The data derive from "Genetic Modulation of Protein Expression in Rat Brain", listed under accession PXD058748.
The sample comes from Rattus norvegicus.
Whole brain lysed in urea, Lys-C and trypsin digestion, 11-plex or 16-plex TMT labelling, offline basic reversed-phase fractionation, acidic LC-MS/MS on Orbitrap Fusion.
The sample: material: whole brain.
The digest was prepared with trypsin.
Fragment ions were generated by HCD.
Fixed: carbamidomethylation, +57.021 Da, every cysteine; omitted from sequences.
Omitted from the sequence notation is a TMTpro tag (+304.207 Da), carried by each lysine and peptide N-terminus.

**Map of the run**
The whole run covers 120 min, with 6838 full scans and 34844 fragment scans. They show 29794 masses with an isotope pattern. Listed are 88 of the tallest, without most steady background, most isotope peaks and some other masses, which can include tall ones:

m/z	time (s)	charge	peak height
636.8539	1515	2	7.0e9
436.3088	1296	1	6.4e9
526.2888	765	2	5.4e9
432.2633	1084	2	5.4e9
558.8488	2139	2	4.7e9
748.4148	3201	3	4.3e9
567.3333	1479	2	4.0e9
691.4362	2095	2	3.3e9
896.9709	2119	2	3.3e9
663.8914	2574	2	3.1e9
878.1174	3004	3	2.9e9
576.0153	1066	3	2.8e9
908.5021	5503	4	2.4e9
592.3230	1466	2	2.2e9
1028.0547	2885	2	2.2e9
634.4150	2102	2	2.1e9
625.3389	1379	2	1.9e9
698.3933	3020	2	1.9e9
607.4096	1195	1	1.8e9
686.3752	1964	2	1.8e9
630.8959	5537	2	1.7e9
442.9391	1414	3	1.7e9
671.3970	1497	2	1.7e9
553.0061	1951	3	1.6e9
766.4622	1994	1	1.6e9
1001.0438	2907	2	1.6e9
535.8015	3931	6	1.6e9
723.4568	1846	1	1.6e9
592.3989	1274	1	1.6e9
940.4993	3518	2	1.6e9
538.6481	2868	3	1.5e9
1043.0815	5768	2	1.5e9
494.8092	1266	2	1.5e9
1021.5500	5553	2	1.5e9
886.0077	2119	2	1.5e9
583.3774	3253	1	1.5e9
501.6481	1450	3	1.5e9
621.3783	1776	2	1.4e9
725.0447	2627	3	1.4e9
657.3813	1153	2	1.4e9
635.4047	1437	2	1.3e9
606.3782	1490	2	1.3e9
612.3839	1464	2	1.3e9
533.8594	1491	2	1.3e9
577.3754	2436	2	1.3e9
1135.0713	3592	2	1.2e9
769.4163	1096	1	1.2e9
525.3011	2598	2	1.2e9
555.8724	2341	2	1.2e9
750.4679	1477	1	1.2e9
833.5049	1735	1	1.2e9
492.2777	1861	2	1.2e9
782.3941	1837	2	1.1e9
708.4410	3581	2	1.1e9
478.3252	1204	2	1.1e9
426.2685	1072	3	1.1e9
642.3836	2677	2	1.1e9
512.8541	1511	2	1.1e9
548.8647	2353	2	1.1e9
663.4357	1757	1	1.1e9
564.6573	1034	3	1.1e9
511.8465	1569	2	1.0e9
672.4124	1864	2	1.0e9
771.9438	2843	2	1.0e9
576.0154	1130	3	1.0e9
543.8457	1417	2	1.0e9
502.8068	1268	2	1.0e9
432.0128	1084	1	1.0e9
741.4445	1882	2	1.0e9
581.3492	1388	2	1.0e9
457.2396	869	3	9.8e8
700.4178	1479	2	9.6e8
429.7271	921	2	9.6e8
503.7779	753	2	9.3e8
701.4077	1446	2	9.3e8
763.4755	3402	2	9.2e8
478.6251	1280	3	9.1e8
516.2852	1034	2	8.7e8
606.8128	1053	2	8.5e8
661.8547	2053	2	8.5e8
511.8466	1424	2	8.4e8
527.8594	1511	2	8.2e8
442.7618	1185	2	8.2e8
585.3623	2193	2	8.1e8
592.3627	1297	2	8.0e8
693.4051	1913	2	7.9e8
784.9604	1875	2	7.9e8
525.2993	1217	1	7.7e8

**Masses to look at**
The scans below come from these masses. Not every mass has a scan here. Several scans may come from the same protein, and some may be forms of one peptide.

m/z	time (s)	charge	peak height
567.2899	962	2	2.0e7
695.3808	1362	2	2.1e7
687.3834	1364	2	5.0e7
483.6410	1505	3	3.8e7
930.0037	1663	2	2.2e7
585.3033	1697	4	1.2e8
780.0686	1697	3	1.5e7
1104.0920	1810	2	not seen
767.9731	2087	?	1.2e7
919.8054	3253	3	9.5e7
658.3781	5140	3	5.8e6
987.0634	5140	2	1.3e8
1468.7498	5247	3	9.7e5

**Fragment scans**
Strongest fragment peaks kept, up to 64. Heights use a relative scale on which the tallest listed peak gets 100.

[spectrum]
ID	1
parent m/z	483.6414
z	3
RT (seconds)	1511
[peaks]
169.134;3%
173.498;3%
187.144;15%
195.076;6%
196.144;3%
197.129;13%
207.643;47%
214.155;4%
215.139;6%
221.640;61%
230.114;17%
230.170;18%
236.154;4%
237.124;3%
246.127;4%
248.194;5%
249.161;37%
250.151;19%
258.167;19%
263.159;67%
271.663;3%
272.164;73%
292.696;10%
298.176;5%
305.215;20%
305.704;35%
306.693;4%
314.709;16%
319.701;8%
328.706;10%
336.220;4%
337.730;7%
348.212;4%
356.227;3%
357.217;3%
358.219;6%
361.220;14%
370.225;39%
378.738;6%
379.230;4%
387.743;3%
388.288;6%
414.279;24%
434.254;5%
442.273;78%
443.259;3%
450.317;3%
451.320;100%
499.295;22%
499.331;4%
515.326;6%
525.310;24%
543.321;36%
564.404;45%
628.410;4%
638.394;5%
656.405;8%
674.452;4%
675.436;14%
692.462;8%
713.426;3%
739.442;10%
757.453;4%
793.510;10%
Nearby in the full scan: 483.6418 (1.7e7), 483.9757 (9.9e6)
What each peak is: 451.32 y1 +K; 564.40 y2 +I; 692.46 y3 +Q; 793.51 y4 +T; 442.27 b1 +H; 221.64 b1^2+; 543.32 b2 +T; 272.16 b2^2+; 656.41 b3 +L; 328.71 b3^2+; 757.45 b4 +T; 379.23 b4^2+; 443.26 b5^2+ +Q; 674.45 y3-18; 675.44 y3-17; 525.31 b2-18; 263.16 b2-18^2+; 638.39 b3-18; 319.70 b3-18^2+; 739.44 b4-18; 370.23 b4-18^2+; 434.25 b5-18^2+; 414.28 a1; 515.33 a2; 628.41 a3; 187.14 int(TL-28); 197.13 int(TL-18); 215.14 int(TL); 230.11 int(TQ); 305.22 tag ion
Best hit: HTLTQIK
Probability correct: 0.99
Source protein: T-complex protein 1 subunit zeta (Cct6a, F7ELS2)

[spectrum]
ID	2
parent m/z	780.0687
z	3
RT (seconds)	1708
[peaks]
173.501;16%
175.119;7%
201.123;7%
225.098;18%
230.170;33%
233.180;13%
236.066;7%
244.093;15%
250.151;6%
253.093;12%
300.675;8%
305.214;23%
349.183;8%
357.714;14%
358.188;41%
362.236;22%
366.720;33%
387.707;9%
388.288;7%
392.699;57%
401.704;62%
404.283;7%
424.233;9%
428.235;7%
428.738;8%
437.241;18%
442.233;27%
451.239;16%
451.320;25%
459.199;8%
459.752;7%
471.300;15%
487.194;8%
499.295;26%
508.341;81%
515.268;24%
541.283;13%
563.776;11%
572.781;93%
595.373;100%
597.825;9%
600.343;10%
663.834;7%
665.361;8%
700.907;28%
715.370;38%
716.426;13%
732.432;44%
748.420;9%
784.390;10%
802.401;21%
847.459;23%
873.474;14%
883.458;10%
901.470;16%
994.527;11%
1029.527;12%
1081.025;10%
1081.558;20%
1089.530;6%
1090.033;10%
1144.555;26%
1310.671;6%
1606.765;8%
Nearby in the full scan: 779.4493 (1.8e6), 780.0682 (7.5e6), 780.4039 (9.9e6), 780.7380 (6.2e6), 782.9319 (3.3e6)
What each peak is: 451.32 y1 +K; 508.34 y2 +G; 595.37 y3 +S; 732.43 y4 +H; 366.72 y4^2+; 847.46 y5 +D; 424.23 y5^2+; 994.53 y6 +F; 1081.56 y7 +S; 541.28 y7^2+; 597.83 y8^2+ +I; 362.24 b1 +G; 499.30 b2 +H; 250.15 b2^2+; 600.34 b3 +T; 300.68 b3^2+; 715.37 b4 +D; 358.19 b4^2+; 802.40 b5 +S; 401.70 b5^2+; 901.47 b6 +V; 451.24 b6^2+; 1029.53 b7 +Q; 515.27 b7^2+; 1144.56 b8 +D; 572.78 b8^2+; 1606.77 b12; 357.71 y4-18^2+; 349.18 b4-18^2+; 784.39 b5-18; 392.70 b5-18^2+; 883.46 b6-18; 442.23 b6-18^2+; 563.78 b8-18^2+; 663.83 b10-18^2+; 471.30 a2; 873.47 a6; 201.12 int(IS); 225.10 int(HS); 244.09 int(QD); 253.09 int(DH); 487.19 int(SFDH); 305.21 tag ion
Best hit: GHTDSVQDISFDHSGK
Probability correct: 0.99
Source protein: Platelet-activating factor acetylhydrolase IB subunit alpha (Pafah1b1, P63004)

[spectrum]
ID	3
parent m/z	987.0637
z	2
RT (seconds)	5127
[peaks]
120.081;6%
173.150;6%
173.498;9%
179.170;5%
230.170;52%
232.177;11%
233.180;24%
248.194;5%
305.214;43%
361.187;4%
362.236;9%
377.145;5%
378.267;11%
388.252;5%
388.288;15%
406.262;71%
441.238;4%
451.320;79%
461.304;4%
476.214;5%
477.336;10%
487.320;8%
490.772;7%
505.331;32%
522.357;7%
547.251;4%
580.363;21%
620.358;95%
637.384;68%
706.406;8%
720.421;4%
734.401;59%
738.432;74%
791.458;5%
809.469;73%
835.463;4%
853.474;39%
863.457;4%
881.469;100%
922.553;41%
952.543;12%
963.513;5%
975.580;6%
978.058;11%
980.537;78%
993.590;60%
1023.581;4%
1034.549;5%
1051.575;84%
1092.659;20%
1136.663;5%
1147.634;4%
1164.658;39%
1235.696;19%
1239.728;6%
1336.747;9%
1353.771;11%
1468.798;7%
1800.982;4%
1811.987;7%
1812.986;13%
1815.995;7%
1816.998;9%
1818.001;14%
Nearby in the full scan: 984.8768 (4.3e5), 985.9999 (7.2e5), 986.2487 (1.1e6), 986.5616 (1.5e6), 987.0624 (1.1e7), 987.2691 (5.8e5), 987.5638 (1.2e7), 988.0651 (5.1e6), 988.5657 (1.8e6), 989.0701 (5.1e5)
What each peak is: 451.32 y1 +K; 580.36 y2 +E; 637.38 y3 +G; 738.43 y4 +T; 809.47 y5 +A; 922.55 y6 +L; 993.59 y7 +A; 1092.66 y8 +V; 1239.73 y9 +F; 1353.77 y10 +N; 1468.80 y11 +D; 406.26 b1 +T; 505.33 b2 +V; 620.36 b3 +D; 734.40 b4 +N; 881.47 b5 +F; 980.54 b6 +V; 1051.58 b7 +A; 1164.66 b8 +L; 1235.70 b9 +A; 1336.75 b10 +T; 720.42 y4-18; 791.46 y5-18; 975.58 y7-18; 487.32 b2-18; 863.46 b5-18; 963.51 b6-17; 1034.55 b7-17; 1147.63 b8-17; 378.27 a1; 477.34 a2; 706.41 a4; 853.47 a5; 952.54 a6; 1023.58 a7; 1136.66 a8; 978.06 parent-18^2+; 361.19 int(NFV); 377.15 int(DNF); 476.21 int(VDNF); 120.08 immonium F; 305.21 tag ion
Best hit: TVDNFVALATGEK
Probability correct: 0.99
Source protein: Peptidyl-prolyl cis-trans isomerase B (Ppib, P24368)

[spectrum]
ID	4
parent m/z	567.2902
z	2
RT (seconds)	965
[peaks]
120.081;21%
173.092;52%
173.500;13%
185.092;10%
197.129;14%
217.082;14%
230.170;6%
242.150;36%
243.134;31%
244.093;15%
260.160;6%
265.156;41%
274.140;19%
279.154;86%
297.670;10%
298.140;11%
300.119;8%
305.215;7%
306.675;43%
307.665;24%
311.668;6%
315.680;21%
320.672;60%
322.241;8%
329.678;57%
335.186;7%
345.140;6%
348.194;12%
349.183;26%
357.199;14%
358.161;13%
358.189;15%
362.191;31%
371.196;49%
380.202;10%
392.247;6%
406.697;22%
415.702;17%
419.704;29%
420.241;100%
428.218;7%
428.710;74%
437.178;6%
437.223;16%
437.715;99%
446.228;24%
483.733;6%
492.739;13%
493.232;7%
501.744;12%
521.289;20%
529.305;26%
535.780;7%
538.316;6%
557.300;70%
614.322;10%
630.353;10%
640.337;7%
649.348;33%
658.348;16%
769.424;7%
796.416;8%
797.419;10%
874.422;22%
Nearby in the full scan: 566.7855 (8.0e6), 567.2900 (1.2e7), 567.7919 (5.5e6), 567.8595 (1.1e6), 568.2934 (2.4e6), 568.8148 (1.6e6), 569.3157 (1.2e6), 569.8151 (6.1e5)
What each peak is: 260.16 y2 +QL; 420.24 b1 +D; 557.30 b2 +H; 658.35 b3 +T; 380.20 b4^2+ +T; 874.42 b5 +D; 437.72 b5^2+; 501.74 b6^2+ +Q; 242.15 y2-18; 243.13 y2-17; 358.16 y3-17; 640.34 b3-18; 371.20 b4-18^2+; 428.71 b5-18^2+; 492.74 b6-18^2+; 493.23 b6-17^2+; 392.25 a1; 529.31 a2; 630.35 a3; 345.14 int(TDQ); 305.22 tag ion
Best hit: DHTTDQL
Probability correct: 0.99
Source protein: C-terminal-binding protein 1 (Ctbp1, Q9Z2F5)

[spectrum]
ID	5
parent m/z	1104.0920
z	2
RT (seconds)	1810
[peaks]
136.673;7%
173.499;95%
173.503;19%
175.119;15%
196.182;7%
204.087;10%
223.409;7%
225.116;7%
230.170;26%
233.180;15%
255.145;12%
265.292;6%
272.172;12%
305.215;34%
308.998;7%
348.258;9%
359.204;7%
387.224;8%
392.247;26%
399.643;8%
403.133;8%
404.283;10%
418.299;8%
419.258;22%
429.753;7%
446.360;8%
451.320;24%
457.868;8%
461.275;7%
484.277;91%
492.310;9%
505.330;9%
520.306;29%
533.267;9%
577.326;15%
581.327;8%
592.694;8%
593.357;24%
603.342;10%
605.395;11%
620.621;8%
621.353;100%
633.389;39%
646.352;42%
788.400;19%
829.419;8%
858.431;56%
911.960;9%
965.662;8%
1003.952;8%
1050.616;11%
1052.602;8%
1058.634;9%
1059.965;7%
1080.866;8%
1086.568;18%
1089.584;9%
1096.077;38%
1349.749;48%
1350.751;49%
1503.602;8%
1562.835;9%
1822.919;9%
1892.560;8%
What each peak is: 175.12 y1 +R; 272.17 y2 +P; 359.20 y3 +S; 533.27 y5 +SS; 646.35 y6 +L; 858.43 y8 +PD; 392.25 b1 +S; 505.33 b2 +L; 633.39 b3 +Q; 1349.75 b10; 255.15 y2-17; 605.40 a3; 305.22 tag ion; 1350.75 b10 M+1
Best hit: SLQPPPGRPDPDLSSSPR
Probability correct: 0.99
Source protein: Serine/threonine-protein kinase BRSK1 (Brsk1, B2DD29)

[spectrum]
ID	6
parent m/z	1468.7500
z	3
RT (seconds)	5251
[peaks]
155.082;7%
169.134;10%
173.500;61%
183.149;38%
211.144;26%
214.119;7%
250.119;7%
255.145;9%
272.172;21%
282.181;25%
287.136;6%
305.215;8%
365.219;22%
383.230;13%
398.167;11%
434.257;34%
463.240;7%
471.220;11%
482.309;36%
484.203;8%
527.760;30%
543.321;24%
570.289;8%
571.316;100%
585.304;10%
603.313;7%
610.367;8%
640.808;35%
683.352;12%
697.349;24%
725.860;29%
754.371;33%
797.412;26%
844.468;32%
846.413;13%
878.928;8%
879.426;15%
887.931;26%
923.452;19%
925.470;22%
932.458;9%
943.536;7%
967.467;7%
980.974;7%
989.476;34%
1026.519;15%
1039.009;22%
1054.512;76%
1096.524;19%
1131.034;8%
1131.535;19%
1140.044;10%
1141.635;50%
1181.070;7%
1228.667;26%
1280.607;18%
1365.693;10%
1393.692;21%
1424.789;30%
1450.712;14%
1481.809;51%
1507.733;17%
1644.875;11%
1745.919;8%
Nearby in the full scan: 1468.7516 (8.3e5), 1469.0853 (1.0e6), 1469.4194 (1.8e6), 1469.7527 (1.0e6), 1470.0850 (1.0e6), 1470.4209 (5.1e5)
What each peak is: 272.17 y2 +PR; 482.31 y4 +PL; 610.37 y5 +Q; 844.47 y7 +SF; 943.54 y8 +V; 1141.64 y10 +PT; 1228.67 y11 +S; 1424.79 y13 +PV; 1481.81 y14 +G; 1644.88 y15 +Y; 1745.92 y16 +T; 434.26 b1 +E; 571.32 b2 +H; 797.41 b4 +PE; 925.47 b5 +Q; 463.24 b5^2+; 1054.51 b6 +E; 527.76 b6^2+; 1280.61 b8 +PE; 640.81 b8^2+; 1393.69 b9 +L; 697.35 b9^2+; 1450.71 b10 +G; 725.86 b10^2+; 1507.73 b11 +G; 754.37 b11^2+; 846.41 b13^2+ +PS; 932.46 b15^2+ +TA; 989.48 b16^2+ +N; 1039.01 b17^2+ +V; 1096.52 b18^2+ +D; 1140.04 b19^2+ +S; 255.15 y2-17; 887.93 b14-18^2+; 923.45 b15-18^2+; 1131.03 b19-18^2+; 1131.54 b19-17^2+; 1181.07 b20-17^2+; 543.32 a2; 1026.52 a6; 1365.69 a9; 155.08 int(GP); 183.15 int(PI-28); 211.14 int(PI); 214.12 int(NV); 282.18 int(PIA); 287.14 int(TAN); 383.23 int(PIAT); 471.22 int(PSTAN); 484.20 int(PEQE); 570.29 int(PSTANV); 603.31 int(PIATYG); 305.22 tag ion
Best hit: EHPEQEPELGGPSTANVDSVPIATYGPVSPTVSFQPLPR
Probability correct: 0.99
Source protein: Mitochondrial antiviral-signaling protein (Mavs, Q66HG9)

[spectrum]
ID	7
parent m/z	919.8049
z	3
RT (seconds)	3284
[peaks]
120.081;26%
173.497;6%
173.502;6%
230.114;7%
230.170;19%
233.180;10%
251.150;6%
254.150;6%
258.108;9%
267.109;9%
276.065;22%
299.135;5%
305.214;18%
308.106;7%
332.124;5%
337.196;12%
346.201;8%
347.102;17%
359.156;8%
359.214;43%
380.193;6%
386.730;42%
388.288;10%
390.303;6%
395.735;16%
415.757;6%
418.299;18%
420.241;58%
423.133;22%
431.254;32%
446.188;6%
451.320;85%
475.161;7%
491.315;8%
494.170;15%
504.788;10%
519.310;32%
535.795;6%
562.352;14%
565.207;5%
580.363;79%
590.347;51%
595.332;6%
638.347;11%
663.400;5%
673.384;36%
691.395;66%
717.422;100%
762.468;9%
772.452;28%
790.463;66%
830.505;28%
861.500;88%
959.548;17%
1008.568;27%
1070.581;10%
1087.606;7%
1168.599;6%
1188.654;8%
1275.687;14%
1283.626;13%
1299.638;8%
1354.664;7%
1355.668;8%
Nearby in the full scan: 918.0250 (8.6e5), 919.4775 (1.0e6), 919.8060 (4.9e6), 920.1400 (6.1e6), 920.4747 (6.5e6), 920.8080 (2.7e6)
What each peak is: 451.32 y1 +K; 580.36 y2 +E; 717.42 y3 +H; 359.21 y3^2+; 830.51 y4 +I; 415.76 y4^2+; 959.55 y5 +E; 1087.61 y6 +Q; 1188.65 y7 +T; 1275.69 y8 +S; 638.35 y8^2+; 420.24 b1 +D; 519.31 b2 +V; 590.35 b3 +A; 691.40 b4 +T; 790.46 b5 +V; 861.50 b6 +A; 1008.57 b7 +F; 1168.60 b8 +C; 1283.63 b9 +D; 1354.66 b10 +A; 1070.58 y6-17; 535.80 y6-17^2+; 673.38 b4-18; 772.45 b5-18; 491.32 a2; 562.35 a3; 663.40 a4; 762.47 a5; 230.11 int(TQ); 251.15 int(IH); 258.11 int(QE); 267.11 int(HE); 276.07 int(CD); 308.11 int(FC); 347.10 int(CDA); 359.16 int(TQE); 380.19 int(EIH); 423.13 int(FCD); 446.19 int(STQE); 475.16 int(CDAQ); 494.17 int(AFCD); 120.08 immonium F; 305.21 tag ion; 1355.67 b10 M+1
Best hit: DVATVAFCDAQSTQEIHEK
Probability correct: 0.99
Source protein: C-terminal-binding protein 1 (Ctbp1, Q9Z2F5)

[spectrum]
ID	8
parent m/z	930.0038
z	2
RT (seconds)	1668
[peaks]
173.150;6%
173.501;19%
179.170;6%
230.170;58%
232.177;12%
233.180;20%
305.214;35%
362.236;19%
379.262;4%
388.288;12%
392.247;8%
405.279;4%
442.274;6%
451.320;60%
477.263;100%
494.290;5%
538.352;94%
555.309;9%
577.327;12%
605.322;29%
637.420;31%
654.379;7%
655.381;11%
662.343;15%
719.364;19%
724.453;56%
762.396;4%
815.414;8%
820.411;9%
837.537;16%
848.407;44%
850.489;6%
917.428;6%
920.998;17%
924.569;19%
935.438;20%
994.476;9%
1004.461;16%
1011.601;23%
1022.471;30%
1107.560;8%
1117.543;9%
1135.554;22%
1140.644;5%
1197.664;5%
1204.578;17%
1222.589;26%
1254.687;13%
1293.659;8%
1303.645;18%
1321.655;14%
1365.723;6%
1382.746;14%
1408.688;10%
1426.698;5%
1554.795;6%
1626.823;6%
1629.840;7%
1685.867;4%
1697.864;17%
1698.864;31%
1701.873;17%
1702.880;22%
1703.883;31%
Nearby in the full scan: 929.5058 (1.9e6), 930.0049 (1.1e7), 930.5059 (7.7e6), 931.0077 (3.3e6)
What each peak is: 451.32 y1 +K; 538.35 y2 +S; 637.42 y3 +V; 724.45 y4 +S; 837.54 y5 +L; 924.57 y6 +S; 1011.60 y7 +S; 1140.64 y8 +E; 1197.66 y9 +G; 1254.69 y10 +G; 1382.75 y11 +Q; 362.24 b1 +G; 477.26 b2 +D; 605.32 b3 +Q; 662.34 b4 +G; 719.36 b5 +G; 848.41 b6 +E; 935.44 b7 +S; 1022.47 b8 +S; 1135.55 b9 +L; 1222.59 b10 +S; 1321.66 b11 +V; 1408.69 b12 +S; 1365.72 y11-17; 917.43 b7-18; 1004.46 b8-18; 1117.54 b9-18; 1204.58 b10-18; 1303.65 b11-18; 577.33 a3; 820.41 a6; 994.48 a8; 1107.56 a9; 1293.66 a11; 921.00 parent-18^2+; 305.21 tag ion
Best hit: GDQGGESSLSVSK
Probability correct: 0.99
Source protein: Semaphorin-7A (Sema7a, A6J4Y5)

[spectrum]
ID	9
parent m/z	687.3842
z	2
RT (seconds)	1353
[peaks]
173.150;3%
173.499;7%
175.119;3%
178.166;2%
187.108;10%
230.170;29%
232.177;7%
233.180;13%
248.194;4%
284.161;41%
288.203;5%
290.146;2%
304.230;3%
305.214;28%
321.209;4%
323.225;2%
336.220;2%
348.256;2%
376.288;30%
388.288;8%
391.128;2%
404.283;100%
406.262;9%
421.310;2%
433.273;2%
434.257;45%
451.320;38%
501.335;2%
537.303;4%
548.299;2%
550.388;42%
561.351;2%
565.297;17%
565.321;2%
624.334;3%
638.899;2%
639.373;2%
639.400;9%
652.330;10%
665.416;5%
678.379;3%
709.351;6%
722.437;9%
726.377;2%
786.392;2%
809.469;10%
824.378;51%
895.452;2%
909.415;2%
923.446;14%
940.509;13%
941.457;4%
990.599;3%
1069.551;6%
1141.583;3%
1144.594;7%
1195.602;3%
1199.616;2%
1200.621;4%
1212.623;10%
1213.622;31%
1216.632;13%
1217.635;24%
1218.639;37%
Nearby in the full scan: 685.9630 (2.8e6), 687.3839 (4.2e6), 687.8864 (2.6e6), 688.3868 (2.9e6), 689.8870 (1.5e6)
What each peak is: 451.32 y1 +K; 550.39 y2 +V; 665.42 y3 +D; 722.44 y4 +G; 809.47 y5 +S; 940.51 y6 +M; 434.26 b1 +E; 565.30 b2 +M; 652.33 b3 +S; 709.35 b4 +G; 824.38 b5 +D; 923.45 b6 +V; 406.26 a1; 537.30 a2; 624.33 a3; 895.45 a6; 678.38 parent-18^2+; 391.13 int(MSGD); 305.21 tag ion
Best hit: EMSGDVK
Probability correct: 0.99
Source protein: Annexin A6 (Anxa6, P48037)

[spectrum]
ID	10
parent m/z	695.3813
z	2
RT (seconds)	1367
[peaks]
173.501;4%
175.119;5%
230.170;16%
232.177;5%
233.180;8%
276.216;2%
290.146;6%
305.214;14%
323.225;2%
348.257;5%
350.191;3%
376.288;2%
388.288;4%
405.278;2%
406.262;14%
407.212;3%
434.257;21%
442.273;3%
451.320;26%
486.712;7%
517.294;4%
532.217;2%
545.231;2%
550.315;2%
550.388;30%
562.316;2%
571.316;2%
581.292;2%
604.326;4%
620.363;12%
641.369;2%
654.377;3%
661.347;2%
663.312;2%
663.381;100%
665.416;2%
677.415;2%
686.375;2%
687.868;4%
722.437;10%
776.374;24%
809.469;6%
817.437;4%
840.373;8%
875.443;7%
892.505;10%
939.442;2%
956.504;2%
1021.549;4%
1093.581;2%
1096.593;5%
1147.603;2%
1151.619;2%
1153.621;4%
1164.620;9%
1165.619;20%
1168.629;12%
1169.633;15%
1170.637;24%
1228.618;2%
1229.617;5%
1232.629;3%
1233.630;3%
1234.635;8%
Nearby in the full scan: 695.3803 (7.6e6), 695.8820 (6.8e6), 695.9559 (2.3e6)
Compared with scan 9, this peptide measures about 15.99 Da heavier. The peaks in common include scan 9's b1, y1, y2, y3, y4 and y5. Moved by the same mass: that scan's b2 to 581.29, b5 to 840.37, b6 to 939.44, y6 to 956.50.
What each peak is: 451.32 y1 +K; 550.39 y2 +V; 665.42 y3 +D; 722.44 y4 +G; 809.47 y5 +S; 956.50 y6 +M[Oxidation]; 434.26 b1 +E; 581.29 b2 +M[Oxidation]; 840.37 b5 +SGD; 939.44 b6 +V; 892.51 y6-64; 517.29 b2-64; 604.33 b3-64; 661.35 b4-64; 776.37 b5-64; 875.44 b6-64; 406.26 a1; 663.38 parent-64^2+; 686.38 parent-18^2+; 305.21 tag ion
Best hit: EM[Oxidation]SGDVK
Probability correct: 0.99
Source protein: Annexin A6 (Anxa6, P48037)

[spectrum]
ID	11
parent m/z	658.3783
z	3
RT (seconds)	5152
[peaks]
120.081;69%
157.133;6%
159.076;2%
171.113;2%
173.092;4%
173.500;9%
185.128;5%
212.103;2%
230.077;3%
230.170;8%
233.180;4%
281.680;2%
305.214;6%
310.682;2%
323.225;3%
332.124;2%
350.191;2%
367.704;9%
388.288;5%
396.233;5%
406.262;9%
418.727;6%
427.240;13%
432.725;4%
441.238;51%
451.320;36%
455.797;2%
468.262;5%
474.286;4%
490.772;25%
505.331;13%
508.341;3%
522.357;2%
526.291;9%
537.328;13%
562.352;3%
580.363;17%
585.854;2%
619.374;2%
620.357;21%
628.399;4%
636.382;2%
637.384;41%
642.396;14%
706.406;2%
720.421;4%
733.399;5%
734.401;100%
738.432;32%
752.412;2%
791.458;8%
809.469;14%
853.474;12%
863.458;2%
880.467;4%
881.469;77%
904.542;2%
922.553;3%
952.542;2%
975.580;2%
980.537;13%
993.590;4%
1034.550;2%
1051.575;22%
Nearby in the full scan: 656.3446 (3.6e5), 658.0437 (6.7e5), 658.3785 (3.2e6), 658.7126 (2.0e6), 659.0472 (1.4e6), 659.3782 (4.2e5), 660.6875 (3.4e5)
Same neutral mass as scan 3, in a different charge state and at about the same time. The peaks in common include that scan's b7, y1, y2, y3, y4, y5, y6 and y7.
What each peak is: 451.32 y1 +K; 580.36 y2 +E; 637.38 y3 +G; 738.43 y4 +T; 809.47 y5 +A; 922.55 y6 +L; 993.59 y7 +A; 406.26 b1 +T; 505.33 b2 +V; 620.36 b3 +D; 734.40 b4 +N; 881.47 b5 +F; 980.54 b6 +V; 1051.58 b7 +A; 562.35 y2-18; 281.68 y2-18^2+; 619.37 y3-18; 310.68 y3-17^2+; 720.42 y4-18; 791.46 y5-18; 396.23 y5-18^2+; 904.54 y6-18; 975.58 y7-18; 863.46 b5-18; 1034.55 b7-17; 706.41 a4; 853.47 a5; 952.54 a6; 157.13 int(AL-28); 159.08 int(TG); 171.11 int(VA); 173.09 int(AT); 185.13 int(AL); 230.08 int(DN); 120.08 immonium F; 305.21 tag ion
Best hit: TVDNFVALATGEK
Probability correct: 0.99
Source protein: Peptidyl-prolyl cis-trans isomerase B (Ppib, P24368)

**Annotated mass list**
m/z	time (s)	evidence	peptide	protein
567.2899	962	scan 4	DHTTDQL	Ctbp1
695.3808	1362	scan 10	EM[Oxidation]SGDVK	Anxa6
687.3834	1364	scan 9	EMSGDVK	Anxa6
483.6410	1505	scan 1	HTLTQIK	Cct6a
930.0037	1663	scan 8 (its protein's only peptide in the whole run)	GDQGGESSLSVSK	Sema7a (rests on one peptide)
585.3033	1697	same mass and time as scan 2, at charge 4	GHTDSVQDISFDHSGK	Pafah1b1
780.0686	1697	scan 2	GHTDSVQDISFDHSGK	Pafah1b1
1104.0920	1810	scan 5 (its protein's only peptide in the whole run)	SLQPPPGRPDPDLSSSPR	Brsk1 (rests on one peptide)
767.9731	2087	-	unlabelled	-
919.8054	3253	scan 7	DVATVAFCDAQSTQEIHEK	Ctbp1
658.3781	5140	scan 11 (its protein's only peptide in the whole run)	TVDNFVALATGEK	Ppib (rests on one peptide)
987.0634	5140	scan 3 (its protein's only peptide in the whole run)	TVDNFVALATGEK	Ppib (rests on one peptide)
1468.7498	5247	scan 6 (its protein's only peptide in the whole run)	EHPEQEPELGGPSTANVDSVPIATYGPVSPTVSFQPLPR	Mavs (rests on one peptide)

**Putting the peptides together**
- Scans 4 and 7: 2 peptides of C-terminal-binding protein 1 (Ctbp1, Q9Z2F5). These scans cover residues 36-54 and 424-430 of its 430 residues.